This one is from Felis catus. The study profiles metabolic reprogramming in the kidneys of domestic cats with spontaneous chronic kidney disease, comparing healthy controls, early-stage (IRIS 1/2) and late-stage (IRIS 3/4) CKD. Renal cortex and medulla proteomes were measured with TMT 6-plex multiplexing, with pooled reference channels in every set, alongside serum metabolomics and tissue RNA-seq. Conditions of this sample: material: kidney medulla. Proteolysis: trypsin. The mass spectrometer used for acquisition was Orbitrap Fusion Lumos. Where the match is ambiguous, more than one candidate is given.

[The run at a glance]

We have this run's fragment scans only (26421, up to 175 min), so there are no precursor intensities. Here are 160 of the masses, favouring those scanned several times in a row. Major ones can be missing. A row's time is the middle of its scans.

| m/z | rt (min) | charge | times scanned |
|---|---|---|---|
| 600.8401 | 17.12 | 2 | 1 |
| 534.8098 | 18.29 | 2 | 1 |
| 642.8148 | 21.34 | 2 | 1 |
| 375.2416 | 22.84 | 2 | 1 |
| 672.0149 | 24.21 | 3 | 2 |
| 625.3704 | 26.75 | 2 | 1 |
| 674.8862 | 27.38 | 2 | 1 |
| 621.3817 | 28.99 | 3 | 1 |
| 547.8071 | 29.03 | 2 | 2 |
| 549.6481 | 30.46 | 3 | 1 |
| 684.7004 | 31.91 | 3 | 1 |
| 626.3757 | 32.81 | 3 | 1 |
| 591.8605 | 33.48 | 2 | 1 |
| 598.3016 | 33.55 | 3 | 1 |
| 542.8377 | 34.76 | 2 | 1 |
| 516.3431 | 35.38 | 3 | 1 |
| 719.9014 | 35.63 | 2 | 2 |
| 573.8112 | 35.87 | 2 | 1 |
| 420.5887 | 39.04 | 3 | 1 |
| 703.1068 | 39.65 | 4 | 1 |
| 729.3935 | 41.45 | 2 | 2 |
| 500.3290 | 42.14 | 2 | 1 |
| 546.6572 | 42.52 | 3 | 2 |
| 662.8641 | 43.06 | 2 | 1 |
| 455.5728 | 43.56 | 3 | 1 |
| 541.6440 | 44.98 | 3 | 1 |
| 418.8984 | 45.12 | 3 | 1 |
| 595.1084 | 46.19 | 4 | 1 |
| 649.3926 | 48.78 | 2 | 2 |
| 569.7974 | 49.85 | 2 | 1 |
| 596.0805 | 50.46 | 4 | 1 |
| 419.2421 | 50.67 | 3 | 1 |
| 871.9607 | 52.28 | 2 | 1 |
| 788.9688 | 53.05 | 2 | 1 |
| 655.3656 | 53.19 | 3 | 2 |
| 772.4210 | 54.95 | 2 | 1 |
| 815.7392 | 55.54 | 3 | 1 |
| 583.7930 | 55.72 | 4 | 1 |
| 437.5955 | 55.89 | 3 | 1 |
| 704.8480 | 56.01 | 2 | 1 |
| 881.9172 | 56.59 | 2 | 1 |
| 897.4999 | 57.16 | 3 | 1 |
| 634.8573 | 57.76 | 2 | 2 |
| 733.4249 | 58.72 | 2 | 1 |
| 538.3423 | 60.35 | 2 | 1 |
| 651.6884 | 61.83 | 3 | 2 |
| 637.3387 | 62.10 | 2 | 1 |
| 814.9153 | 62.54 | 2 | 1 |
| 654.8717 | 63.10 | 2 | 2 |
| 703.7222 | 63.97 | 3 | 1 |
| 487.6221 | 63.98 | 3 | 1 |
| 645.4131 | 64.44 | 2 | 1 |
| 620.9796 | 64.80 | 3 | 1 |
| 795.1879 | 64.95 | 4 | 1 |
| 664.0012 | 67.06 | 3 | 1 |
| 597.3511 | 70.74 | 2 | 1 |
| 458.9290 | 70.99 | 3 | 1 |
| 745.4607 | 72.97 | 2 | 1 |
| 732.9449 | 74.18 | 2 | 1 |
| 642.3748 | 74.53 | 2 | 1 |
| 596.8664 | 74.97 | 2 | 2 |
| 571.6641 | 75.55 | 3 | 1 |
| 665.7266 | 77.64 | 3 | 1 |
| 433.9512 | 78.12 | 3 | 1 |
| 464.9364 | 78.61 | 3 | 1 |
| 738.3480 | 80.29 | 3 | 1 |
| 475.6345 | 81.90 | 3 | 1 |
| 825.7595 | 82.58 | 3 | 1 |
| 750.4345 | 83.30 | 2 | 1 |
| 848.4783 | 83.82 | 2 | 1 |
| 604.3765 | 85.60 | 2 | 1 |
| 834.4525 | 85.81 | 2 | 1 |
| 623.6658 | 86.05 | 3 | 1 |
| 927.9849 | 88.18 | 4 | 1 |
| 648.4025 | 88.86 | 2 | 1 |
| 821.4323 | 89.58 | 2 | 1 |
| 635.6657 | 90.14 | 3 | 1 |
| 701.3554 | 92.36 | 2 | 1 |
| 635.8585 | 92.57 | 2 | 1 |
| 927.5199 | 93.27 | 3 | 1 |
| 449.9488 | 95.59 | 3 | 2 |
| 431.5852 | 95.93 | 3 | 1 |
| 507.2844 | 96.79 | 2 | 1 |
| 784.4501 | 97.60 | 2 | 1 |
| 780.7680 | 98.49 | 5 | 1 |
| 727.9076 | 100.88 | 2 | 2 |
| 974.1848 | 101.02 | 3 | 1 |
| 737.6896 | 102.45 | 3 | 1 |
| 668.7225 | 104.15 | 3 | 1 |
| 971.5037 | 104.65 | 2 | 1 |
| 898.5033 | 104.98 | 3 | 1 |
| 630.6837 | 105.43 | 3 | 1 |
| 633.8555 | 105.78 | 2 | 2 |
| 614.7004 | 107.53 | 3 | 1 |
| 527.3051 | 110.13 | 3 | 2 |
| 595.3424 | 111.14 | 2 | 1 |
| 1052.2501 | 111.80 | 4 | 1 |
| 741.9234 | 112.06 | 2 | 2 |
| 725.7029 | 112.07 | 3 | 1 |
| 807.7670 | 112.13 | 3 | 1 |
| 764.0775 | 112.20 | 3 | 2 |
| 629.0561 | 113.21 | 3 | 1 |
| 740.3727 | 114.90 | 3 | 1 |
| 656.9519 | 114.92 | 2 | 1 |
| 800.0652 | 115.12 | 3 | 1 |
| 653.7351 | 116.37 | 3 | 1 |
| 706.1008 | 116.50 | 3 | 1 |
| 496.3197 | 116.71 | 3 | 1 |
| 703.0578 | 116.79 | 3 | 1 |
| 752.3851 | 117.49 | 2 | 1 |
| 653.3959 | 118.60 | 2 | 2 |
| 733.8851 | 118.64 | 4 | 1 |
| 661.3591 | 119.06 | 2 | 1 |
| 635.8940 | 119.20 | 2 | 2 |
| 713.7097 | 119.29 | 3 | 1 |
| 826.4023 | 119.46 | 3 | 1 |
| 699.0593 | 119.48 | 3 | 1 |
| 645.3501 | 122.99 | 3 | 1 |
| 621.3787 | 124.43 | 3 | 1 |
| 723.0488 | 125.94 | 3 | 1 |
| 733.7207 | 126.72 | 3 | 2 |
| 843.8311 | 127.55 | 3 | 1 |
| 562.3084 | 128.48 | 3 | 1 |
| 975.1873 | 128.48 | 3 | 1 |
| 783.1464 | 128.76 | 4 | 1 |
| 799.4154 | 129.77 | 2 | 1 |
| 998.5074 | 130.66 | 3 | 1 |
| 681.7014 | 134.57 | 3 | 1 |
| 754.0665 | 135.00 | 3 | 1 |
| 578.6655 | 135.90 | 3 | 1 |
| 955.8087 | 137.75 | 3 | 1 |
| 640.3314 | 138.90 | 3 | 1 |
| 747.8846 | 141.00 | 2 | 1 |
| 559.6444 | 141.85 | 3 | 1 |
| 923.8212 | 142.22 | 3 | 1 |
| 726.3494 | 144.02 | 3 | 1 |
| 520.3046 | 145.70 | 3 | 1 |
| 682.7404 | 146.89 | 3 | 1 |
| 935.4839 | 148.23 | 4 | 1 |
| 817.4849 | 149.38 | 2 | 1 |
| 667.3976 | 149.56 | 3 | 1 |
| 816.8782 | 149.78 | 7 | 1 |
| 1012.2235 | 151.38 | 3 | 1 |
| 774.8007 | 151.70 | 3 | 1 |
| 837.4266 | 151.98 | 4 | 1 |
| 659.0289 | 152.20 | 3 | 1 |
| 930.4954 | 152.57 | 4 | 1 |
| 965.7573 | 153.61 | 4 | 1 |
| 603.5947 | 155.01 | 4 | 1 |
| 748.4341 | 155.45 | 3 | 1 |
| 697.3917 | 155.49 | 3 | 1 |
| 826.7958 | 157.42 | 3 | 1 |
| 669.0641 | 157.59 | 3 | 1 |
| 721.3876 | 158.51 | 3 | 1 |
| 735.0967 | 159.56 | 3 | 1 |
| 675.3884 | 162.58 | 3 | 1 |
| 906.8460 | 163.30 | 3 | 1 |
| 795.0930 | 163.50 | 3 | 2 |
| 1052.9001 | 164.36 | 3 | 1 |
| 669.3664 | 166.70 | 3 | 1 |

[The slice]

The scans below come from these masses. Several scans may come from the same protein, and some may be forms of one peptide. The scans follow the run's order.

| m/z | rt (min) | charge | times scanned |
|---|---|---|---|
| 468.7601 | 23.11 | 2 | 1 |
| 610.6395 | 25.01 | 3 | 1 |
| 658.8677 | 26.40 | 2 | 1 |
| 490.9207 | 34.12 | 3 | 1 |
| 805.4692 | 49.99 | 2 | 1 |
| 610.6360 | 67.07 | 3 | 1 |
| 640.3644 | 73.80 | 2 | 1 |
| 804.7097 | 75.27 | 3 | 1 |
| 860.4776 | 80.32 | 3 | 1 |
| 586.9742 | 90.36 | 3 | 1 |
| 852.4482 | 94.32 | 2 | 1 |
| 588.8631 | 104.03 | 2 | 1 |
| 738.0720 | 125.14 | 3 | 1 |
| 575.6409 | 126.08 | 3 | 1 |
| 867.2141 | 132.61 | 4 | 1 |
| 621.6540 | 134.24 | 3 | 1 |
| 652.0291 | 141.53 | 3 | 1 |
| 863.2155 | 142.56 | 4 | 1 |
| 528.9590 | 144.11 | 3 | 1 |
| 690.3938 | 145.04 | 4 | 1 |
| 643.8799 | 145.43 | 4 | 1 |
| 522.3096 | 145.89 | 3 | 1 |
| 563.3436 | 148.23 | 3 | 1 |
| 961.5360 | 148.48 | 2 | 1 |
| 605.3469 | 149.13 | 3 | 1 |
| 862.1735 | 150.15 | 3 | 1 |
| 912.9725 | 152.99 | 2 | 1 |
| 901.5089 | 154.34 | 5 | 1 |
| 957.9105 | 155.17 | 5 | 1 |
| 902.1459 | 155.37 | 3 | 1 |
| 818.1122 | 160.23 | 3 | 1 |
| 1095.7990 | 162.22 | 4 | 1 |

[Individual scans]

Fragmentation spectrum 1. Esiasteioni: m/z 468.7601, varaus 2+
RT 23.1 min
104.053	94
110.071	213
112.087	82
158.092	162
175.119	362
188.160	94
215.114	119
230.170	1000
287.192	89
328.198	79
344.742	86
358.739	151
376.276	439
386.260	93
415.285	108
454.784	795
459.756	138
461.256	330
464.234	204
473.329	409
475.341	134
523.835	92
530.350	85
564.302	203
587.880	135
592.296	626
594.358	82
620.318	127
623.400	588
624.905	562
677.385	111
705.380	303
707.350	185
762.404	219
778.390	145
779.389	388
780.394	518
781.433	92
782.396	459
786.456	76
Matches:
1) [+229.1629]-SGSMLGR (98%)
Protein: Inter-alpha-trypsin inhibitor heavy chain 4 (ITIH4, A0ABI7XZM6)
Interpreted peaks: 175.119 is y(1); 620.318 is y(6); 461.256 is b(3); 592.296 is b(4); 705.380 is b(5); 762.404 is b(6); 158.092 is y(1)-NH3; 215.114 is y(2)-NH3; 328.198 is y(3)-NH3; 564.302 is a(4); 677.385 is a(5); 459.756 is parent-H2O 2+; 104.053 is M immonium; 112.087 is R-NH3 immonium; 230.170 is tag ion

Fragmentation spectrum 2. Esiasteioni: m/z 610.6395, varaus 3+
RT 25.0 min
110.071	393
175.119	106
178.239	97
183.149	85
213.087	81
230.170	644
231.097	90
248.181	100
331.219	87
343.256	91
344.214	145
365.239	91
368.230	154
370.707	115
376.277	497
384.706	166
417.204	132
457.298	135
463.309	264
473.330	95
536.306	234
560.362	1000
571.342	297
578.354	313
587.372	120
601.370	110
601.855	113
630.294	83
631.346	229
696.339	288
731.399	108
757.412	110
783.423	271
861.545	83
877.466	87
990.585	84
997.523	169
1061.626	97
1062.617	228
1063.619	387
Matches:
1) [+229.1629]-NINPDVDHC[+57.0215]C[+57.0215]K[+229.1629] (99%)
Protein: Albumin domain-containing protein (AFM, A0ABI7XHI1)
Interpreted peaks: 376.277 is y(1); 536.306 is y(2); 696.339 is y(3); 417.204 is y(4) 2+; 630.294 is y(8) 2+; 344.214 is b(1); 457.298 is b(2); 571.342 is b(3); 783.423 is b(5); 997.523 is b(7); 110.071 is H immonium; 230.170 is tag ion

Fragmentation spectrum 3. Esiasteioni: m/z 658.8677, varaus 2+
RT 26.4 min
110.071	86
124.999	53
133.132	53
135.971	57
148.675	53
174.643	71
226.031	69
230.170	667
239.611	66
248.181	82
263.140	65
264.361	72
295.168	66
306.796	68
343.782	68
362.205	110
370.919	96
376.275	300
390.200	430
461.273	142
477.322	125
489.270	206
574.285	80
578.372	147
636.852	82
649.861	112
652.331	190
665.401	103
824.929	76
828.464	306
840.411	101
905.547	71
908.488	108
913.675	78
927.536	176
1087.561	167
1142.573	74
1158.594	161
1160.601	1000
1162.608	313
Matches:
1) [+229.1629]-C[+57.0215]VYSTTK[+229.1629] (99%)
Protein: Dehydrogenase/reductase SDR family member 6 (BDH2, A0ABI8A0G2)
Interpreted peaks: 376.275 is y(1); 477.322 is y(2); 578.372 is y(3); 665.401 is y(4); 828.464 is y(5); 927.536 is y(6); 390.200 is b(1); 489.270 is b(2); 652.331 is b(3); 840.411 is b(5); 362.205 is a(1); 461.273 is a(2); 649.861 is parent-H2O 2+; 230.170 is tag ion

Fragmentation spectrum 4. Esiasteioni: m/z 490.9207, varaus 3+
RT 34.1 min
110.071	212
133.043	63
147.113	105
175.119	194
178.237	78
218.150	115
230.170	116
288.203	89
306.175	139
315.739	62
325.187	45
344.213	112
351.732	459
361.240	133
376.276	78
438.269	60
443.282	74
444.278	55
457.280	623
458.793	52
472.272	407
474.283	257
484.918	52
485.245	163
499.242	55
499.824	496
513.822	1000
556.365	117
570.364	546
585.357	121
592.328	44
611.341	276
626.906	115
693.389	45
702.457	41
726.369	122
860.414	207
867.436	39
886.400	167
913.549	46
Matches:
1) [+229.1629]-NQLC[+57.0215]DHWIR (99%)
Protein: Lipocalin/cytosolic fatty-acid binding domain-containing protein (A0ABI7YJ76)
Interpreted peaks: 175.119 is y(1); 288.203 is y(2); 474.283 is y(3); 611.341 is y(4); 306.175 is y(4) 2+; 726.369 is y(5); 886.400 is y(6); 344.213 is b(1); 472.272 is b(2); 585.357 is b(3); 860.414 is b(5); 499.242 is b(6) 2+; 444.278 is a(2); 484.918 is parent-H2O 3+; 485.245 is parent-NH3 3+; 110.071 is H immonium; 133.043 is C(cam) immonium; 230.170 is tag ion

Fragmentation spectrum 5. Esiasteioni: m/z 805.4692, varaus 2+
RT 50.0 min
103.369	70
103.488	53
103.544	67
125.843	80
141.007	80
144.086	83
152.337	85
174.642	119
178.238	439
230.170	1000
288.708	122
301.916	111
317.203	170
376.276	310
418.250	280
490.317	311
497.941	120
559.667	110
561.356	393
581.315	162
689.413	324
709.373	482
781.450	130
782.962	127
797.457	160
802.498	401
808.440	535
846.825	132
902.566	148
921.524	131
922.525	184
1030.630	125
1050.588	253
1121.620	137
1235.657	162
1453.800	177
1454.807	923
Matches:
1) [+229.1629]-STYQVLQANK[+229.1629] (99%)
Protein: EGF-like domain-containing protein (LRP2, A0ABI8A380)
Interpreted peaks: 376.276 is y(1); 490.317 is y(2); 561.356 is y(3); 689.413 is y(4); 802.498 is y(5); 317.203 is b(1); 418.250 is b(2); 581.315 is b(3); 709.373 is b(4); 808.440 is b(5); 921.524 is b(6); 230.170 is tag ion

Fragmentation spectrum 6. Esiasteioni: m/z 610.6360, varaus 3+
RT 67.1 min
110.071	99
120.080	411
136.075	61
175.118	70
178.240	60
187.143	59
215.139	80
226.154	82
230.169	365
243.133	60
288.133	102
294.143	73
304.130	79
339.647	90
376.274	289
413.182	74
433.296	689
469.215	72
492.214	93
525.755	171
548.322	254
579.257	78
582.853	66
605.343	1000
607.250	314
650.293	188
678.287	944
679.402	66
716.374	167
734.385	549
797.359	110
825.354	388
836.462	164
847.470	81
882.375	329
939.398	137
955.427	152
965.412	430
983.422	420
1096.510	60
Matches:
1) [+229.1629]-C[+57.0215]GC[+57.0215]AFGTLEGDGK[+229.1629] (99%)
Protein: EGF-like domain-containing protein (LRP2, A0ABI8A380)
Interpreted peaks: 376.274 is y(1); 433.296 is y(2); 548.322 is y(3); 605.343 is y(4); 734.385 is y(5); 847.470 is y(6); 607.250 is b(3); 678.287 is b(4); 825.354 is b(5); 882.375 is b(6); 983.422 is b(7); 1096.510 is b(8); 716.374 is y(5)-H2O; 965.412 is b(7)-H2O; 579.257 is a(3); 650.293 is a(4); 797.359 is a(5); 955.427 is a(7); 187.143 is int(TL-CO); 215.139 is int(TL); 243.133 is int(LE); 120.080 is F immonium; 230.169 is tag ion

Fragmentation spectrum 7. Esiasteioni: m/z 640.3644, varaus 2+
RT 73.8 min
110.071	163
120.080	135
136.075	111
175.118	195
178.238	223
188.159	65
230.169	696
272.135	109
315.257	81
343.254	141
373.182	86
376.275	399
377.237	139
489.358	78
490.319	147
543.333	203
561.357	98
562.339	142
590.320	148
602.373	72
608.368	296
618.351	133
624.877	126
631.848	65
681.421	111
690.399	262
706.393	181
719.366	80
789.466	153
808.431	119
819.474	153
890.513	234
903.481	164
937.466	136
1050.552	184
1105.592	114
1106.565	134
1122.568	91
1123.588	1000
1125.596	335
Matches:
1) [+229.1629]-IEAYLAQSR (99%)
Protein: Anion exchange protein (SLC4A1, A0ABI7ZBZ1)
Interpreted peaks: 175.118 is y(1); 808.431 is y(7); 937.466 is y(8); 343.254 is b(1); 543.333 is b(3); 706.393 is b(4); 819.474 is b(5); 890.513 is b(6); 1105.592 is b(8); 373.182 is y(3)-NH3; 719.366 is y(6)-H2O; 315.257 is a(1); 631.848 is parent-NH3 2+; 136.075 is Y immonium; 230.169 is tag ion

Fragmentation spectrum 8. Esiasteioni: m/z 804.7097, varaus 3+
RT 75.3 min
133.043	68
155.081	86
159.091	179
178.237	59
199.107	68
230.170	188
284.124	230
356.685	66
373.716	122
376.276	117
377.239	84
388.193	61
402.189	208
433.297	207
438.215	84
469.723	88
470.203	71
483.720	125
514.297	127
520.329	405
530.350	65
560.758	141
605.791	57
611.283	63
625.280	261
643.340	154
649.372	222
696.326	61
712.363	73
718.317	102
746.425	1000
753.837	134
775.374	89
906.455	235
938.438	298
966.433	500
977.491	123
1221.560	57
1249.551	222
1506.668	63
Matches:
1) [+229.1629]-FHEC[+57.0215]YPGEWAC[+57.0215]PESGK[+229.1629] (99%)
Protein: EGF-like domain-containing protein (LRP2, A0ABI8A380)
Interpreted peaks: 376.276 is y(1); 433.297 is y(2); 520.329 is y(3); 649.372 is y(4); 746.425 is y(5); 373.716 is y(5) 2+; 906.455 is y(6); 977.491 is y(7); 377.239 is b(1); 514.297 is b(2); 643.340 is b(3); 402.189 is b(4) 2+; 966.433 is b(5); 483.720 is b(5) 2+; 560.758 is b(7) 2+; 1249.551 is b(8); 625.280 is b(8) 2+; 718.317 is b(9) 2+; 1506.668 is b(10); 753.837 is b(10) 2+; 938.438 is a(5); 1221.560 is a(8); 155.081 is int(PG); 284.124 is int(PGE); 470.203 is int(PGEW); 133.043 is C(cam) immonium; 159.091 is W immonium; 230.170 is tag ion

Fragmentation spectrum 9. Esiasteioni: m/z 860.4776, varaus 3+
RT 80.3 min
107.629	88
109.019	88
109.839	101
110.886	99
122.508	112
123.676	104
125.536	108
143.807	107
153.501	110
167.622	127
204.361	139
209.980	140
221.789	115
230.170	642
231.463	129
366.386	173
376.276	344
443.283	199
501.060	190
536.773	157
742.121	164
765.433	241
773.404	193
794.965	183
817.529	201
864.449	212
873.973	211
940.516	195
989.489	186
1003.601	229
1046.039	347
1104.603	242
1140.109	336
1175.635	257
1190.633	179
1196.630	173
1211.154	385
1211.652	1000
Matches:
1) [+229.1629]-AAAQEQYSTAVARGESAGLIK[+229.1629] (99%)
Protein: Inter-alpha-trypsin inhibitor heavy chain 4 (ITIH4, A0ABI7XZM6)
Interpreted peaks: 376.276 is y(1); 817.529 is y(6); 1003.601 is y(8); 794.965 is y(14) 2+; 940.516 is y(16) 2+; 1104.603 is y(19) 2+; 1140.109 is y(20) 2+; 443.283 is b(3); 989.489 is b(18) 2+; 1046.039 is b(19) 2+; 230.170 is tag ion

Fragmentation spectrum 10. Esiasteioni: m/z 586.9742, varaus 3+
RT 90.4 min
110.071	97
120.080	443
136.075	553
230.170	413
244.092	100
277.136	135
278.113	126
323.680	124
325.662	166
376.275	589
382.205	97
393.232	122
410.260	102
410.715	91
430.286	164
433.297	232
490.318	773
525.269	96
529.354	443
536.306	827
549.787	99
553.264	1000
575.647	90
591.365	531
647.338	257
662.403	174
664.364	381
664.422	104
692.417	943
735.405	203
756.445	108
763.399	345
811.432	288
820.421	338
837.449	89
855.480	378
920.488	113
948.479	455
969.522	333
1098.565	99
Matches:
1) [+229.1629]-YC[+57.0215]PLGQFQC[+57.0215]K[+229.1629] (99%)
Protein: EGF-like domain-containing protein (LRP2, A0ABI8A380)
Interpreted peaks: 376.275 is y(1); 536.306 is y(2); 664.364 is y(3); 811.432 is y(4); 393.232 is b(1); 553.264 is b(2); 763.399 is b(4); 820.421 is b(5); 948.479 is b(6); 647.338 is y(3)-NH3; 525.269 is a(2); 735.405 is a(4); 920.488 is a(6); 120.080 is F immonium; 136.075 is Y immonium; 230.170 is tag ion
Probable second peptide in the scan: [+229.1629]-ISVYYNEATGGK[+229.1629] [z=3] - 430.286 is b(2); 433.297 is y(2); 490.318 is y(3); 529.354 is b(3); 591.365 is y(4); 662.403 is y(5); 692.417 is b(4); 855.480 is b(5); 969.522 is b(6); 1098.565 is b(7)

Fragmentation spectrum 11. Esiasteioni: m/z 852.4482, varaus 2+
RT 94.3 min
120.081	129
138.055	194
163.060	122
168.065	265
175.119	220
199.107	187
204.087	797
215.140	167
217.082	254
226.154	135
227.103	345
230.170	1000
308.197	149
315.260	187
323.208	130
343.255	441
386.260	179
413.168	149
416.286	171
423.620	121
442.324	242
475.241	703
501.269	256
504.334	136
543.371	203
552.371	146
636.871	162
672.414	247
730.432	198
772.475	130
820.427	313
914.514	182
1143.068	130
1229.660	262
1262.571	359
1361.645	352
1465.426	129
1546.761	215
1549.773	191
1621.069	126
Matches:
1) [+229.1629]-LVTEQNLSDNWR (99%)
Protein: a variant or close relative of Low molecular weight phosphotyrosine protein phosphatase (A0ABI7VTE2)
Interpreted peaks: 175.119 is y(1); 475.241 is y(3); 1262.571 is y(10); 1361.645 is y(11); 343.255 is b(1); 442.324 is b(2); 543.371 is b(3); 672.414 is b(4); 914.514 is b(6); 1229.660 is b(9); 315.260 is a(1); 230.170 is tag ion

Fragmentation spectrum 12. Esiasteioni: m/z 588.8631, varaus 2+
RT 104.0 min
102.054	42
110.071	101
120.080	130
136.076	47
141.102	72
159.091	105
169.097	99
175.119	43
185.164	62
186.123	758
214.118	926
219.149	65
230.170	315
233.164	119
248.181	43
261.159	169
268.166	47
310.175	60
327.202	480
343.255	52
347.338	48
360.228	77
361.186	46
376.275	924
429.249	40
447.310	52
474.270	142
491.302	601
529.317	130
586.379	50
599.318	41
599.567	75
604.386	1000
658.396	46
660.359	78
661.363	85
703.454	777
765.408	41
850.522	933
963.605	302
Matches:
1) NVIFVIDK[+229.1629] (99%)
Protein: Inter-alpha-trypsin inhibitor heavy chain 4 (ITIH4, A0ABI7XZM6)
Interpreted peaks: 376.275 is y(1); 491.302 is y(2); 604.386 is y(3); 703.454 is y(4); 850.522 is y(5); 963.605 is y(6); 214.118 is b(2); 327.202 is b(3); 474.270 is b(4); 586.379 is y(3)-H2O; 310.175 is b(3)-NH3; 186.123 is a(2); 233.164 is int(IF-CO); 261.159 is int(IF); 360.228 is int(VIF); 120.080 is F immonium; 230.170 is tag ion

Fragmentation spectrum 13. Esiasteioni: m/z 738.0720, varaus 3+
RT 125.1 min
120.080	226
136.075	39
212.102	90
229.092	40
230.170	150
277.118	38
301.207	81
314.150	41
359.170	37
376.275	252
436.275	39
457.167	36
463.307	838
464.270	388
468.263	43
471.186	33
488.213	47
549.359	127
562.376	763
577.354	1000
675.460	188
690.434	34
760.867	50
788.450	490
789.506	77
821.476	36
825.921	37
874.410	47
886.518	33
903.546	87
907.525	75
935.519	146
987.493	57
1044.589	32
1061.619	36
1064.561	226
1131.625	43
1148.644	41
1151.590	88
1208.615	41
Matches:
1) [+229.1629]-AYIPNFESGTNNLVSK[+229.1629] (99%)
Protein: EGF-like domain-containing protein (LRP2, A0ABI8A380)
Interpreted peaks: 376.275 is y(1); 463.307 is y(2); 562.376 is y(3); 675.460 is y(4); 789.506 is y(5); 903.546 is y(6); 1061.619 is y(8); 1148.644 is y(9); 301.207 is b(1); 464.270 is b(2); 577.354 is b(3); 788.450 is b(5); 935.519 is b(6); 1064.561 is b(7); 1151.590 is b(8); 1208.615 is b(9); 886.518 is y(6)-NH3; 1044.589 is y(8)-NH3; 1131.625 is y(9)-NH3; 436.275 is a(2); 549.359 is a(3); 907.525 is a(6); 212.102 is int(PN); 229.092 is int(NN); 277.118 is int(FE); 359.170 is int(PNF); 488.213 is int(PNFE); 120.080 is F immonium; 136.075 is Y immonium; 230.170 is tag ion

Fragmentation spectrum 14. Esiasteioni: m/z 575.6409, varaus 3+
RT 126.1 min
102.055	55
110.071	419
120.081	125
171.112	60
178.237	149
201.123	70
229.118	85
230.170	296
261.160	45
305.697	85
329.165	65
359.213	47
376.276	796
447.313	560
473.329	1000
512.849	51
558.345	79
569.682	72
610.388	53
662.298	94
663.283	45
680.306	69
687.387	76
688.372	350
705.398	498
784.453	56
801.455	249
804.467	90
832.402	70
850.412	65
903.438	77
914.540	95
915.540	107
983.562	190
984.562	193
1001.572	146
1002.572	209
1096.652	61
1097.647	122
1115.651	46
Matches:
1) QSVSMFLGAVEEAK[+229.1629] (90%)
Protein: aldehyde dehydrogenase (NAD(+)) (ALDH7A1, A0ABI7ZXA3)
Interpreted peaks: 376.276 is y(1); 447.313 is y(2); 705.398 is y(4); 804.467 is y(5); 680.306 is b(6); 850.412 is b(8); 558.345 is y(3)-H2O; 687.387 is y(4)-H2O; 688.372 is y(4)-NH3; 662.298 is b(6)-H2O; 663.283 is b(6)-NH3; 832.402 is b(8)-H2O; 903.438 is b(9)-H2O; 171.112 is int(LG); 201.123 is int(VE-CO); 229.118 is int(VE); 261.160 is int(FL); 102.055 is E immonium; 120.081 is F immonium; 230.170 is tag ion

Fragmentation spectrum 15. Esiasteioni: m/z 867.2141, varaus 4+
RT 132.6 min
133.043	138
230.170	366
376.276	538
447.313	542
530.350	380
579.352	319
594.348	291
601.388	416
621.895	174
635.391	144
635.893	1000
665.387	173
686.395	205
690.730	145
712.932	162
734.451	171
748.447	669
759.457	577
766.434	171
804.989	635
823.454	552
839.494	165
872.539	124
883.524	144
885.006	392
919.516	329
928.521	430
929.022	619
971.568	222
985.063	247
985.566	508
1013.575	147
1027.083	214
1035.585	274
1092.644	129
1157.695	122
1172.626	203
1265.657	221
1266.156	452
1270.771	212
Matches:
1) [+229.1629]-VLEDNK[+229.1629]LPGAIC[+57.0215]SLTC[+57.0215]GGADIGTAM[+15.9949]AK[+229.1629] (99%)
Protein: aldehyde dehydrogenase (NAD(+)) (ALDH7A1, A0ABI7ZXA3)
Interpreted peaks: 376.276 is y(1); 447.313 is y(2); 594.348 is y(3); 665.387 is y(4); 766.434 is y(5); 823.454 is y(6); 686.395 is b(4); 1157.695 is b(6); 579.352 is b(6) 2+; 1270.771 is b(7); 635.893 is b(7) 2+; 712.932 is b(9) 2+; 748.447 is b(10) 2+; 804.989 is b(11) 2+; 885.006 is b(12) 2+; 928.521 is b(13) 2+; 985.063 is b(14) 2+; 1035.585 is b(15) 2+; 1172.626 is b(18) 2+; 1265.657 is b(20) 2+; 530.350 is y(3)-CH4SO; 601.388 is y(4)-CH4SO; 759.457 is y(6)-CH4SO; 872.539 is y(7)-CH4SO; 919.516 is y(7)-NH3; 1027.083 is b(15)-NH3 2+; 133.043 is C(cam) immonium; 230.170 is tag ion; 929.022 is b(13) 2+ isotope; 985.566 is b(14) 2+ isotope; 1266.156 is b(20) 2+ isotope

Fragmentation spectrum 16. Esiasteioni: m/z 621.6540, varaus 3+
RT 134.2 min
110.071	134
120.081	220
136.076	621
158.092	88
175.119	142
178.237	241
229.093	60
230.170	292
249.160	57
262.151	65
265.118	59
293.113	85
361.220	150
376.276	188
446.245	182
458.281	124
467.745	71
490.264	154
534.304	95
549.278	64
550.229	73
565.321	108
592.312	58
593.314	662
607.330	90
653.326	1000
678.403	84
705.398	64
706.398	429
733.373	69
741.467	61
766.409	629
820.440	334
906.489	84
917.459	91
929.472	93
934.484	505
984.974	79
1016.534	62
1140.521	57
Matches:
1) [+229.1629]-ESFLNNYIYEVSR (99%)
Protein: Albumin domain-containing protein (AFM, A0ABI7XHI1)
Interpreted peaks: 175.119 is y(1); 262.151 is y(2); 361.220 is y(3); 490.264 is y(4); 653.326 is y(5); 766.409 is y(6); 929.472 is y(7); 446.245 is b(2); 593.314 is b(3); 706.398 is b(4); 820.440 is b(5); 934.484 is b(6); 158.092 is y(1)-NH3; 917.459 is b(6)-NH3; 565.321 is a(3); 678.403 is a(4); 906.489 is a(6); 229.093 is int(NN); 265.118 is int(YE-CO); 293.113 is int(YE); 120.081 is F immonium; 136.076 is Y immonium; 230.170 is tag ion

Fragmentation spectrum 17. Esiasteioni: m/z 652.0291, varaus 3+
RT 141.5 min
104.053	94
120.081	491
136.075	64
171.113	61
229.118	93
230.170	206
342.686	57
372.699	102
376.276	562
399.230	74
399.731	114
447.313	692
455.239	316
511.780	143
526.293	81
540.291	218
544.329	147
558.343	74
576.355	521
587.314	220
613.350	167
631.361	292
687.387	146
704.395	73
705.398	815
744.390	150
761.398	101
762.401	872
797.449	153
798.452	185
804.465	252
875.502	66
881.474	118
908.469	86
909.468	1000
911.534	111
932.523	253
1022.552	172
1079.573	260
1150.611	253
Against scan 14, the neutral mass is about 229.16 Da heavier. Recurring here: scan 14's y(1), y(2), y(4) and y(5). Moved by the same mass: that scan's b(6) to 909.468, b(8) to 1079.573.
Matches:
1) [+229.1629]-QSVSMFLGAVEEAK[+229.1629] (99%)
Protein: aldehyde dehydrogenase (NAD(+)) (ALDH7A1, A0ABI7ZXA3)
Interpreted peaks: 376.276 is y(1); 447.313 is y(2); 576.355 is y(3); 705.398 is y(4); 804.465 is y(5); 875.502 is y(6); 932.523 is y(7); 544.329 is b(3); 631.361 is b(4); 762.401 is b(5); 909.468 is b(6); 1022.552 is b(7); 1079.573 is b(8); 1150.611 is b(9); 558.343 is y(3)-H2O; 687.387 is y(4)-H2O; 613.350 is b(4)-H2O; 744.390 is b(5)-H2O; 881.474 is a(6); 171.113 is int(LG); 229.118 is int(VE); 104.053 is M immonium; 120.081 is F immonium; 230.170 is tag ion

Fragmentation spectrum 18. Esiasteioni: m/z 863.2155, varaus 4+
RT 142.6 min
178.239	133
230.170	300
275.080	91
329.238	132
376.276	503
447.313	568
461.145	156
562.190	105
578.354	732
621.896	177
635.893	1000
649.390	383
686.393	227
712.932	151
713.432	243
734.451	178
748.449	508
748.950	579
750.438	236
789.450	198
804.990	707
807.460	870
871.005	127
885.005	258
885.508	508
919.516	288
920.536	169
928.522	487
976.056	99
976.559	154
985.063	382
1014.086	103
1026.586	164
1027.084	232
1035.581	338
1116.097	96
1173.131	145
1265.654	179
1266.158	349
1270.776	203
Compared with scan 15, the neutral mass is about 15.99 Da lighter. Shared peaks include that scan's b(10) 2+, b(11) 2+, b(12) 2+, b(13) 2+, b(14) 2+, b(20) 2+, y(1) and y(2). Moved by the same mass: scan 15's y(3) to 578.354, y(4) to 649.390, y(5) to 750.438, y(6) to 807.460.
Matches:
1) [+229.1629]-VLEDNK[+229.1629]LPGAIC[+57.0215]SLTC[+57.0215]GGADIGTAMAK[+229.1629] (99%)
Protein: aldehyde dehydrogenase (NAD(+)) (ALDH7A1, A0ABI7ZXA3)
Interpreted peaks: 376.276 is y(1); 447.313 is y(2); 578.354 is y(3); 649.390 is y(4); 750.438 is y(5); 807.460 is y(6); 920.536 is y(7); 329.238 is b(1); 686.393 is b(4); 1270.776 is b(7); 635.893 is b(7) 2+; 712.932 is b(9) 2+; 748.449 is b(10) 2+; 804.990 is b(11) 2+; 885.005 is b(12) 2+; 928.522 is b(13) 2+; 985.063 is b(14) 2+; 1265.654 is b(20) 2+; 789.450 is y(6)-H2O; 919.516 is b(13)-H2O 2+; 976.056 is b(14)-H2O 2+; 976.559 is b(14)-NH3 2+; 1026.586 is b(15)-H2O 2+; 1027.084 is b(15)-NH3 2+; 275.080 is int(C[+57.0215]GG); 230.170 is tag ion; 713.432 is b(9) 2+ isotope; 748.950 is b(10) 2+ isotope; 885.508 is b(12) 2+ isotope; 1266.158 is b(20) 2+ isotope

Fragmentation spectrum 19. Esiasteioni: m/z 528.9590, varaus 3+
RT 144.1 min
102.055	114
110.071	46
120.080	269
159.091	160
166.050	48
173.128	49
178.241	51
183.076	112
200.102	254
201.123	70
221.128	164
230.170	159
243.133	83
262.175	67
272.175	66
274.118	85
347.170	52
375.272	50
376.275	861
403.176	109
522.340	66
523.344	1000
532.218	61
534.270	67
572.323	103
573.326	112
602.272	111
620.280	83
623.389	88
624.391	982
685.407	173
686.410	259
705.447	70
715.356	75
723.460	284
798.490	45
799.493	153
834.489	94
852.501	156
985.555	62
Matches:
1) AQFSWIEVTFK[+229.1629] (99%)
Protein: Inter-alpha-trypsin inhibitor heavy chain 4 (ITIH4, A0ABI7XZM6)
Interpreted peaks: 376.275 is y(1); 523.344 is y(2); 262.175 is y(2) 2+; 624.391 is y(3); 723.460 is y(4); 852.501 is y(5); 200.102 is b(2); 347.170 is b(3); 620.280 is b(5); 705.447 is y(4)-H2O; 834.489 is y(5)-H2O; 183.076 is b(2)-NH3; 602.272 is b(5)-H2O; 715.356 is b(6)-H2O; 173.128 is int(VT-CO); 201.123 is int(VT); 243.133 is int(IE); 274.118 is int(SW); 534.270 is int(FSWI); 102.055 is E immonium; 120.080 is F immonium; 159.091 is W immonium; 230.170 is tag ion

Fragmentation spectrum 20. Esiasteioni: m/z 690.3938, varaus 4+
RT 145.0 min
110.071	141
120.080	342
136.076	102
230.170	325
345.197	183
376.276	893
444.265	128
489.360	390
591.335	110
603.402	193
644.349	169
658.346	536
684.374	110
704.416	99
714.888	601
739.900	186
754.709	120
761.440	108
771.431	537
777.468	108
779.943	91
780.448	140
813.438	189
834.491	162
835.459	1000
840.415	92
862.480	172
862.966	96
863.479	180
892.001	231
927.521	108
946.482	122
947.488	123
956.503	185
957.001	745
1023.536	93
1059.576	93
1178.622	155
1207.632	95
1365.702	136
Matches:
1) [+229.1629]-VAFTGSTEVGHLIQIAAGSSNLK[+229.1629] (99%)
Protein: Aldehyde dehydrogenase domain-containing protein (ALDH2, A0ABI8ADG5)
Interpreted peaks: 376.276 is y(1); 489.360 is y(2); 603.402 is y(3); 777.468 is y(5); 834.491 is y(6); 1178.622 is b(10); 658.346 is b(11) 2+; 714.888 is b(12) 2+; 771.431 is b(13) 2+; 835.459 is b(14) 2+; 892.001 is b(15) 2+; 927.521 is b(16) 2+; 444.265 is y(7)-H2O 2+; 110.071 is H immonium; 120.080 is F immonium; 230.170 is tag ion

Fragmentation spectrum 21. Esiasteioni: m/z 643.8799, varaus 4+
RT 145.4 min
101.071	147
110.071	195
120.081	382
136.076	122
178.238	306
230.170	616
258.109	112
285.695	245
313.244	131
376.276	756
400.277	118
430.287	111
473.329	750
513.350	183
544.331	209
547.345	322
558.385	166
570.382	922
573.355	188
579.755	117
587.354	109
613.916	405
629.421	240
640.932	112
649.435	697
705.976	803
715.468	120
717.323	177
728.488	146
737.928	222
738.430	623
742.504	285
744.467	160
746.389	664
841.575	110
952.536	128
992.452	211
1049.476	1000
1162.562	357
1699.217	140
Matches:
1) [+229.1629]-SLNSDMDGILASLK[+229.1629]VPPK[+229.1629] (99%)
Protein: enoyl-CoA hydratase (HADHA, A0ABI7XMS2)
Interpreted peaks: 376.276 is y(1); 473.329 is y(2); 570.382 is y(3); 285.695 is y(3) 2+; 613.916 is y(7) 2+; 649.435 is y(8) 2+; 705.976 is y(9) 2+; 430.287 is b(2); 544.331 is b(3); 746.389 is b(5); 992.452 is b(7); 1049.476 is b(8); 1162.562 is b(9); 952.536 is b(14) 2+; 558.385 is int(SLK[+229.1629]); 629.421 is int(ASLK[+229.1629]); 230.170 is tag ion

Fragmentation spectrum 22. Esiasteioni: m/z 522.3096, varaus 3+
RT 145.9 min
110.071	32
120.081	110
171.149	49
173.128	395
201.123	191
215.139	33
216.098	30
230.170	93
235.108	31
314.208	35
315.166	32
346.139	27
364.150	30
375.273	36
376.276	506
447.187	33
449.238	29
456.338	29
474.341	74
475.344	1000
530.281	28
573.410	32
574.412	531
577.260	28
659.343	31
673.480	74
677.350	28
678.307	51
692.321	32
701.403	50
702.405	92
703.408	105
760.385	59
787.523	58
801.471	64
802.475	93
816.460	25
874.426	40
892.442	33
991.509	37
Matches:
1) SLLTDFTNVVVK[+229.1629] (99%)
Protein: Albumin domain-containing protein (AFM, A0ABI7XHI1)
Interpreted peaks: 376.276 is y(1); 475.344 is y(2); 574.412 is y(3); 673.480 is y(4); 787.523 is y(5); 201.123 is b(2); 314.208 is b(3); 530.281 is b(5); 677.350 is b(6); 892.442 is b(8); 991.509 is b(9); 659.343 is b(6)-H2O; 760.385 is b(7)-H2O; 874.426 is b(8)-H2O; 173.128 is a(2); 215.139 is int(LT); 216.098 is int(TN); 315.166 is int(TNV); 346.139 is int(TDF-H2O); 364.150 is int(TDF); 120.081 is F immonium; 230.170 is tag ion

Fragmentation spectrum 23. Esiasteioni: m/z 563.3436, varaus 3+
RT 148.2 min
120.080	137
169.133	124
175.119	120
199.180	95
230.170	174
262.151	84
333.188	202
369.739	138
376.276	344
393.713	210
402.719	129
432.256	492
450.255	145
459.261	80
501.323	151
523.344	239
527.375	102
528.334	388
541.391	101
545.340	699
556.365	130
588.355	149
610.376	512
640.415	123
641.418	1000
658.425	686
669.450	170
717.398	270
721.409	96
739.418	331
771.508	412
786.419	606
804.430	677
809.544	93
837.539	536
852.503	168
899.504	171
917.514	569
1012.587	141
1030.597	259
Matches:
1) [+229.1629]-VTASESLLLLVASR (99%)
Protein: EGF-like domain-containing protein (LRP2, A0ABI8A380)
Interpreted peaks: 175.119 is y(1); 262.151 is y(2); 333.188 is y(3); 432.256 is y(4); 545.340 is y(5); 658.425 is y(6); 771.508 is y(7); 501.323 is b(3); 588.355 is b(4); 717.398 is b(5); 804.430 is b(6); 917.514 is b(7); 1030.597 is b(8); 640.415 is y(6)-H2O; 786.419 is b(6)-H2O; 899.504 is b(7)-H2O; 1012.587 is b(8)-H2O; 230.170 is tag ion
Probable second peptide in the scan: [+229.1629]-QGLLPVLESFK[+229.1629] [z=3] - 376.276 is y(1); 523.344 is y(2); 528.334 is b(3); 610.376 is y(3); 641.418 is b(4); 739.418 is y(4); 837.539 is b(6); 852.503 is y(5)

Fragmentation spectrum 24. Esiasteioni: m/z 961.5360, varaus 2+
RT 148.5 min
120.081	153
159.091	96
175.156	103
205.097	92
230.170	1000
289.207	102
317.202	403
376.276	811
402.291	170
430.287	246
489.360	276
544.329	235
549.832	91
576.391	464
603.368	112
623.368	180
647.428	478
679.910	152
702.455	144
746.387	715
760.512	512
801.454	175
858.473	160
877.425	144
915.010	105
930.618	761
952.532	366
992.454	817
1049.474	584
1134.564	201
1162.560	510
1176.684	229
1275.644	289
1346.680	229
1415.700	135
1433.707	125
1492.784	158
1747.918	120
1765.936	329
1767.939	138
Against scan 21, this peptide measures about 650.43 Da lighter. Recurring here: scan 21's b(2), b(3), b(5), b(7), b(8), b(9) and y(1).
Matches:
1) [+229.1629]-SLNSDMDGILASLK[+229.1629] (99%)
Protein: enoyl-CoA hydratase (HADHA, A0ABI7XMS2)
Interpreted peaks: 376.276 is y(1); 489.360 is y(2); 576.391 is y(3); 647.428 is y(4); 760.512 is y(5); 930.618 is y(7); 1176.684 is y(9); 1492.784 is y(12); 317.202 is b(1); 430.287 is b(2); 544.329 is b(3); 746.387 is b(5); 877.425 is b(6); 992.454 is b(7); 1049.474 is b(8); 1162.560 is b(9); 1275.644 is b(10); 1346.680 is b(11); 1433.707 is b(12); 1415.700 is b(12)-H2O; 289.207 is a(1); 402.291 is a(2); 1134.564 is a(9); 952.532 is parent-H2O 2+; 230.170 is tag ion

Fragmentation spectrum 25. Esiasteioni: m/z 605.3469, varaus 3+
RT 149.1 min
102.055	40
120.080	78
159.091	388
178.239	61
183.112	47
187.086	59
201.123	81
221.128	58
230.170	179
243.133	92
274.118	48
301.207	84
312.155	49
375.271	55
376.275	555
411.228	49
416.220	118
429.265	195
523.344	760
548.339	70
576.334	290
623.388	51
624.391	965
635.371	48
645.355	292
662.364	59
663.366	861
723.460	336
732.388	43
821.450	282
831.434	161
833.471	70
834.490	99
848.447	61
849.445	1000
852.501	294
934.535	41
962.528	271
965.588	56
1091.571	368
Compared with scan 19, this peptide measures about 229.16 Da heavier. Recurring here: scan 19's y(1), y(2), y(3), y(4) and y(5). Moved by the same mass: that scan's b(2) to 429.265, b(3) to 576.334, b(5) to 849.445.
Matches:
1) [+229.1629]-AQFSWIEVTFK[+229.1629] (99%)
Protein: Inter-alpha-trypsin inhibitor heavy chain 4 (ITIH4, A0ABI7XZM6)
Interpreted peaks: 376.275 is y(1); 523.344 is y(2); 624.391 is y(3); 723.460 is y(4); 852.501 is y(5); 965.588 is y(6); 301.207 is b(1); 429.265 is b(2); 576.334 is b(3); 663.366 is b(4); 849.445 is b(5); 962.528 is b(6); 1091.571 is b(7); 834.490 is y(5)-H2O; 645.355 is b(4)-H2O; 831.434 is b(5)-H2O; 548.339 is a(3); 635.371 is a(4); 821.450 is a(5); 934.535 is a(6); 183.112 is int(VT-H2O); 201.123 is int(VT); 243.133 is int(IE); 274.118 is int(SW); 102.055 is E immonium; 120.080 is F immonium; 159.091 is W immonium; 230.170 is tag ion

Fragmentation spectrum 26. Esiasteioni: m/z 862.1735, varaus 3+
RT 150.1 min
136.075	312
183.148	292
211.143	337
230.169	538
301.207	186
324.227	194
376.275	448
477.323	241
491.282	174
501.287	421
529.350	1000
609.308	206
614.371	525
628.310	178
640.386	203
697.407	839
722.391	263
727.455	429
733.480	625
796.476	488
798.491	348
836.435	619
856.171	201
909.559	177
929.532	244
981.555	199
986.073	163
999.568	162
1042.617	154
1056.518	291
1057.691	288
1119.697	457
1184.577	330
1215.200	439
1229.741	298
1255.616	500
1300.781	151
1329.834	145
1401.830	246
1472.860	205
Matches:
1) [+229.1629]-AAELIANSLATAGDGLIELRK[+229.1629] (99%)
Protein: Prohibitin (PHB, A8WA76)
Interpreted peaks: 376.275 is y(1); 1057.691 is y(7); 529.350 is y(7) 2+; 1229.741 is y(9); 1300.781 is y(10); 1401.830 is y(11); 1472.860 is y(12); 929.532 is y(16) 2+; 986.073 is y(17) 2+; 1042.617 is y(18) 2+; 301.207 is b(1); 501.287 is b(3); 614.371 is b(4); 727.455 is b(5); 798.491 is b(6); 999.568 is b(8); 981.555 is b(8)-H2O; 856.171 is parent-H2O 3+; 230.169 is tag ion

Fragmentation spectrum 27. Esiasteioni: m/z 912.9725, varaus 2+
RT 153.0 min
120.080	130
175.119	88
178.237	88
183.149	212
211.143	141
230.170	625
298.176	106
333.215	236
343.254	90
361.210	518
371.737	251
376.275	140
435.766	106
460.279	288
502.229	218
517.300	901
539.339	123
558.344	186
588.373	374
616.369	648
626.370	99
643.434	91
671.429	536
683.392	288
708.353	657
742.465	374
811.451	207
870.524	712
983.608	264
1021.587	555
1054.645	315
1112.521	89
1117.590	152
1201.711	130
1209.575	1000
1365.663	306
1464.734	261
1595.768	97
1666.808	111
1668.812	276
Matches:
1) [+229.1629]-MVGVPAAFDMMLTGR (99%)
Protein: enoyl-CoA hydratase (HADHA, A0ABI7XMS2)
Interpreted peaks: 175.119 is y(1); 708.353 is y(6); 1112.521 is y(10); 1209.575 is y(11); 1365.663 is y(13); 1464.734 is y(14); 361.210 is b(1); 460.279 is b(2); 517.300 is b(3); 616.369 is b(4); 1117.590 is b(9); 333.215 is a(1); 588.373 is a(4); 502.229 is int(PAAFD); 120.080 is F immonium; 230.170 is tag ion

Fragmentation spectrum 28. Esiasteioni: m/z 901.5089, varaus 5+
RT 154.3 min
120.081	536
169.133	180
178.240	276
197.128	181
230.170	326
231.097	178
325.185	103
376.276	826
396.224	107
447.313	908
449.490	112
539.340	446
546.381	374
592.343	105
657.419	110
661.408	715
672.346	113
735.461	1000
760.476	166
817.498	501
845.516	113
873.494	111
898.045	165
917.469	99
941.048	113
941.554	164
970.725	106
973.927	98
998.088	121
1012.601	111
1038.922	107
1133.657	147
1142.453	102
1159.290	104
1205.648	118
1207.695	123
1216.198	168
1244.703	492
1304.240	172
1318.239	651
Matches:
1) ILQEGVDPK[+229.1629]K[+229.1629]LDSLTTSFGFPVGAATLVDEVGVDVAK[+229.1629] (90%)
Protein: enoyl-CoA hydratase (HADHA, A0ABI7XMS2)
Interpreted peaks: 376.276 is y(1); 447.313 is y(2); 546.381 is y(3); 661.408 is y(4); 760.476 is y(5); 817.498 is y(6); 898.045 is b(12) 2+; 941.554 is b(13) 2+; 998.088 is b(14) 2+; 1216.198 is b(18) 2+; 1244.703 is b(19) 2+; 1318.239 is b(20) 2+; 1133.657 is b(17)-H2O 2+; 169.133 is int(PV-CO); 197.128 is int(PV); 325.185 is int(PVGA); 396.224 is int(PVGAA); 120.081 is F immonium; 230.170 is tag ion

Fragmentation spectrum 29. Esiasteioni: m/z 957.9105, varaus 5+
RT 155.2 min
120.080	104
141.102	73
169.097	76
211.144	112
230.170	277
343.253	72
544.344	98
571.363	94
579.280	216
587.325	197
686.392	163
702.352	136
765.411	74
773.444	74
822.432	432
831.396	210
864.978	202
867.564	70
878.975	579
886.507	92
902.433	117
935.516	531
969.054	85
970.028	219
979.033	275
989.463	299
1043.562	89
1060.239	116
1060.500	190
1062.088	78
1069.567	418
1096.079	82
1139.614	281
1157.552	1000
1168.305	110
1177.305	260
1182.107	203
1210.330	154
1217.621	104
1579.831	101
Matches:
1) [+229.1629]-ILDDLSPRDQFNLISFSGDATQWK[+229.1629]PLLVPASAEDVNQAR (99%)
Protein: Inter-alpha-trypsin inhibitor heavy chain 4 (ITIH4, A0ABI7XZM6)
Interpreted peaks: 587.325 is y(5); 702.352 is y(6); 831.396 is y(7); 902.433 is y(8); 989.463 is y(9); 1060.500 is y(10); 1157.552 is y(11); 579.280 is y(11) 2+; 1579.831 is y(15); 969.054 is y(16) 2+; 1062.088 is y(17) 2+; 343.253 is b(1); 571.363 is b(3); 686.392 is b(4); 886.507 is b(6); 765.411 is b(11) 2+; 822.432 is b(12) 2+; 878.975 is b(13) 2+; 935.516 is b(14) 2+; 979.033 is b(15) 2+; 1096.079 is b(17) 2+; 1182.107 is b(19) 2+; 1217.621 is b(20) 2+; 1069.567 is b(24) 3+; 1139.614 is b(26) 3+; 1177.305 is b(27) 3+; 1210.330 is b(28) 3+; 970.028 is b(15)-H2O 2+; 1043.562 is b(16)-H2O 2+; 141.102 is int(PA-CO); 169.097 is int(PA); 211.144 is int(PL); 544.344 is int(WK[+229.1629]); 120.080 is F immonium; 230.170 is tag ion

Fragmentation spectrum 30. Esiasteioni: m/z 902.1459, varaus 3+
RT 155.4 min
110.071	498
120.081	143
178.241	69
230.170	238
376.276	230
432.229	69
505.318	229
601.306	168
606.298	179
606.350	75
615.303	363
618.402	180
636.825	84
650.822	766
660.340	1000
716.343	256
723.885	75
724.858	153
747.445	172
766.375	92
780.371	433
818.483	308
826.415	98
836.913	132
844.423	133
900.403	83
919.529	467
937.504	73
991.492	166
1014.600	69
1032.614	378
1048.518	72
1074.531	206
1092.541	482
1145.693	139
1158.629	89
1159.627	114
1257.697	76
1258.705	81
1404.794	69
Matches:
1) [+229.1629]-DSLDPSFTHAMQLLTAEIEK[+229.1629] (99%)
Protein: K Homology domain-containing protein (KHDRBS1, A0ABI8AL60)
Interpreted peaks: 376.276 is y(1); 505.318 is y(2); 618.402 is y(3); 747.445 is y(4); 818.483 is y(5); 919.529 is y(6); 1032.614 is y(7); 1145.693 is y(8); 1404.794 is y(10); 432.229 is b(2); 660.340 is b(4); 844.423 is b(6); 991.492 is b(7); 1092.541 is b(8); 615.303 is b(9) 2+; 650.822 is b(10) 2+; 716.343 is b(11) 2+; 780.371 is b(12) 2+; 836.913 is b(13) 2+; 1014.600 is y(7)-H2O; 826.415 is b(6)-H2O; 1074.531 is b(8)-H2O; 606.298 is b(9)-H2O 2+; 110.071 is H immonium; 120.081 is F immonium; 230.170 is tag ion

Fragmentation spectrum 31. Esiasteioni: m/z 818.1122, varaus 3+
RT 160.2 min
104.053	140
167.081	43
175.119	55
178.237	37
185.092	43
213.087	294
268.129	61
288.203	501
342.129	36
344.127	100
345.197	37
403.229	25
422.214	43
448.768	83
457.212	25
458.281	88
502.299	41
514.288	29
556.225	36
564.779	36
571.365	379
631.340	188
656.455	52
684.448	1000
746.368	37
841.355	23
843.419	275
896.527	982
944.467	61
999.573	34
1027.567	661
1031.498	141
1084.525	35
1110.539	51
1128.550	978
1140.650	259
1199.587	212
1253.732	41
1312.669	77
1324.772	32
Matches:
1) [+229.1629]-DLLLPDMLLAPSTPDEVDLR (99%)
Protein: Inter-alpha-trypsin inhibitor heavy chain 4 (ITIH4, A0ABI7XZM6)
Interpreted peaks: 175.119 is y(1); 288.203 is y(2); 403.229 is y(3); 502.299 is y(4); 631.340 is y(5); 746.368 is y(6); 843.419 is y(7); 422.214 is y(7) 2+; 944.467 is y(8); 1031.498 is y(9); 1128.550 is y(10); 564.779 is y(10) 2+; 1199.587 is y(11); 1312.669 is y(12); 345.197 is b(1); 458.281 is b(2); 571.365 is b(3); 684.448 is b(4); 896.527 is b(6); 1027.567 is b(7); 1140.650 is b(8); 1253.732 is b(9); 1324.772 is b(10); 1110.539 is y(10)-H2O; 656.455 is a(4); 999.573 is a(7); 167.081 is int(PS-H2O); 185.092 is int(PS); 213.087 is int(PD); 342.129 is int(PDE); 344.127 is int(PDM); 457.212 is int(LPDM); 556.225 is int(PDEVD); 104.053 is M immonium

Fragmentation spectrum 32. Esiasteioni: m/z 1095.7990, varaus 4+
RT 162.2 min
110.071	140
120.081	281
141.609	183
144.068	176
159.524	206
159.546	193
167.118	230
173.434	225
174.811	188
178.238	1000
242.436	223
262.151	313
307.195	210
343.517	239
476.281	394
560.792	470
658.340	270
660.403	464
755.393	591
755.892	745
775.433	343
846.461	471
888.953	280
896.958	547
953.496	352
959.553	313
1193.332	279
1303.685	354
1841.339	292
Matches:
1) [+229.1629]-HLQM[+15.9949]DIHIFEPQGISFLETESTFMTNELADALTISR (90%)
Protein: Inter-alpha-trypsin inhibitor heavy chain 4 (ITIH4, A0ABI7XZM6)
Interpreted peaks: 262.151 is y(2); 476.281 is y(4); 660.403 is y(6); 775.433 is y(7); 846.461 is y(8); 959.553 is y(9); 1303.685 is y(12); 560.792 is b(7) 2+; 110.071 is H immonium; 120.081 is F immonium

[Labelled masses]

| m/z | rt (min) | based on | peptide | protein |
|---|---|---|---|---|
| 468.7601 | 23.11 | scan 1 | [+229.1629]-SGSMLGR | ITIH4 |
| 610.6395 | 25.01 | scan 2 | [+229.1629]-NINPDVDHC[+57.0215]C[+57.0215]K[+229.1629] | AFM |
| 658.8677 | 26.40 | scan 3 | [+229.1629]-C[+57.0215]VYSTTK[+229.1629] | BDH2 |
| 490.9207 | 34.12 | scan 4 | [+229.1629]-NQLC[+57.0215]DHWIR | Lipocalin/cytosolic fatty-acid binding domain-containing protein (A0ABI7YJ76) |
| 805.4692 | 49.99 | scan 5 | [+229.1629]-STYQVLQANK[+229.1629] | LRP2 |
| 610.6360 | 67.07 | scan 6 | [+229.1629]-C[+57.0215]GC[+57.0215]AFGTLEGDGK[+229.1629] | LRP2 |
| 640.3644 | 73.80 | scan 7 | [+229.1629]-IEAYLAQSR | SLC4A1 |
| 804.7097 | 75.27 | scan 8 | [+229.1629]-FHEC[+57.0215]YPGEWAC[+57.0215]PESGK[+229.1629] | LRP2 |
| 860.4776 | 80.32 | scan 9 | [+229.1629]-AAAQEQYSTAVARGESAGLIK[+229.1629] | ITIH4 |
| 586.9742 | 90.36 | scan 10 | [+229.1629]-YC[+57.0215]PLGQFQC[+57.0215]K[+229.1629] | LRP2 |
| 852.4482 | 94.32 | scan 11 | [+229.1629]-LVTEQNLSDNWR | a variant or close relative of Low molecular weight phosphotyrosine protein phosphatase (A0ABI7VTE2) |
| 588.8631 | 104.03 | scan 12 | NVIFVIDK[+229.1629] | ITIH4 |
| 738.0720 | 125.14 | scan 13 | [+229.1629]-AYIPNFESGTNNLVSK[+229.1629] | LRP2 |
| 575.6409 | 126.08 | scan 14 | QSVSMFLGAVEEAK[+229.1629] | ALDH7A1 |
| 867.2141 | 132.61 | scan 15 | [+229.1629]-VLEDNK[+229.1629]LPGAIC[+57.0215]SLTC[+57.0215]GGADIGTAM[+15.9949]AK[+229.1629] | ALDH7A1 |
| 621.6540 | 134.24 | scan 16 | [+229.1629]-ESFLNNYIYEVSR | AFM |
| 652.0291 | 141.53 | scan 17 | [+229.1629]-QSVSMFLGAVEEAK[+229.1629] | ALDH7A1 |
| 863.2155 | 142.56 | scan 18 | [+229.1629]-VLEDNK[+229.1629]LPGAIC[+57.0215]SLTC[+57.0215]GGADIGTAMAK[+229.1629] | ALDH7A1 |
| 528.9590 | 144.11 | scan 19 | AQFSWIEVTFK[+229.1629] | ITIH4 |
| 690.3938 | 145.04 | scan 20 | [+229.1629]-VAFTGSTEVGHLIQIAAGSSNLK[+229.1629] | ALDH2 |
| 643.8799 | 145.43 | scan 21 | [+229.1629]-SLNSDMDGILASLK[+229.1629]VPPK[+229.1629] | HADHA |
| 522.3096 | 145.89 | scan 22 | SLLTDFTNVVVK[+229.1629] | AFM |
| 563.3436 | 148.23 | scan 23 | [+229.1629]-VTASESLLLLVASR | LRP2 |
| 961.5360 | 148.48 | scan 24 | [+229.1629]-SLNSDMDGILASLK[+229.1629] | HADHA |
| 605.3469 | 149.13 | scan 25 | [+229.1629]-AQFSWIEVTFK[+229.1629] | ITIH4 |
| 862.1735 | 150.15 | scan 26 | [+229.1629]-AAELIANSLATAGDGLIELRK[+229.1629] | PHB |
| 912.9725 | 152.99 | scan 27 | [+229.1629]-MVGVPAAFDMMLTGR | HADHA |
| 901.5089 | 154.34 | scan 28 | ILQEGVDPK[+229.1629]K[+229.1629]LDSLTTSFGFPVGAATLVDEVGVDVAK[+229.1629] | HADHA |
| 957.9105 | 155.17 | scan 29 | [+229.1629]-ILDDLSPRDQFNLISFSGDATQWK[+229.1629]PLLVPASAEDVNQAR | ITIH4 |
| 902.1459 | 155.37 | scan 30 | [+229.1629]-DSLDPSFTHAMQLLTAEIEK[+229.1629] | KHDRBS1 |
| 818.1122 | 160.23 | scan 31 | [+229.1629]-DLLLPDMLLAPSTPDEVDLR | ITIH4 |
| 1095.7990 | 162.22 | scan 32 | [+229.1629]-HLQM[+15.9949]DIHIFEPQGISFLETESTFMTNELADALTISR | ITIH4 |

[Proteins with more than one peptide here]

- Scans 1, 9, 12, 19, 25, 29, 31 and 32: 7 peptides of Inter-alpha-trypsin inhibitor heavy chain 4 (ITIH4, A0ABI7XZM6). These scans cover residues 154-174, 226-261, 328-342, 354-392, 726-745 and 836-846 of its 988 residues.
- Scans 2, 16 and 22: 3 peptides of Albumin domain-containing protein (AFM, A0ABI7XHI1). These scans cover residues 156-168, 490-500 and 568-579 of its 601 residues.
- Scans 5, 6, 8, 10, 13 and 23: 6 peptides of EGF-like domain-containing protein (LRP2, A0ABI8A380). These scans cover residues 263-278, 1433-1446, 1664-1673, 2369-2381, 3552-3561 and 4116-4131 of its 4651 residues.
- Scans 14, 15, 17 and 18: 2 peptides of aldehyde dehydrogenase (NAD(+)) (ALDH7A1, A0ABI7ZXA3). These scans cover residues 312-338 and 451-464 of its 614 residues.
- Scans 21, 24, 27 and 28: 4 peptides of enoyl-CoA hydratase (HADHA, A0ABI7XMS2). These scans cover residues 191-205, 561-597 and 647-664 of its 791 residues.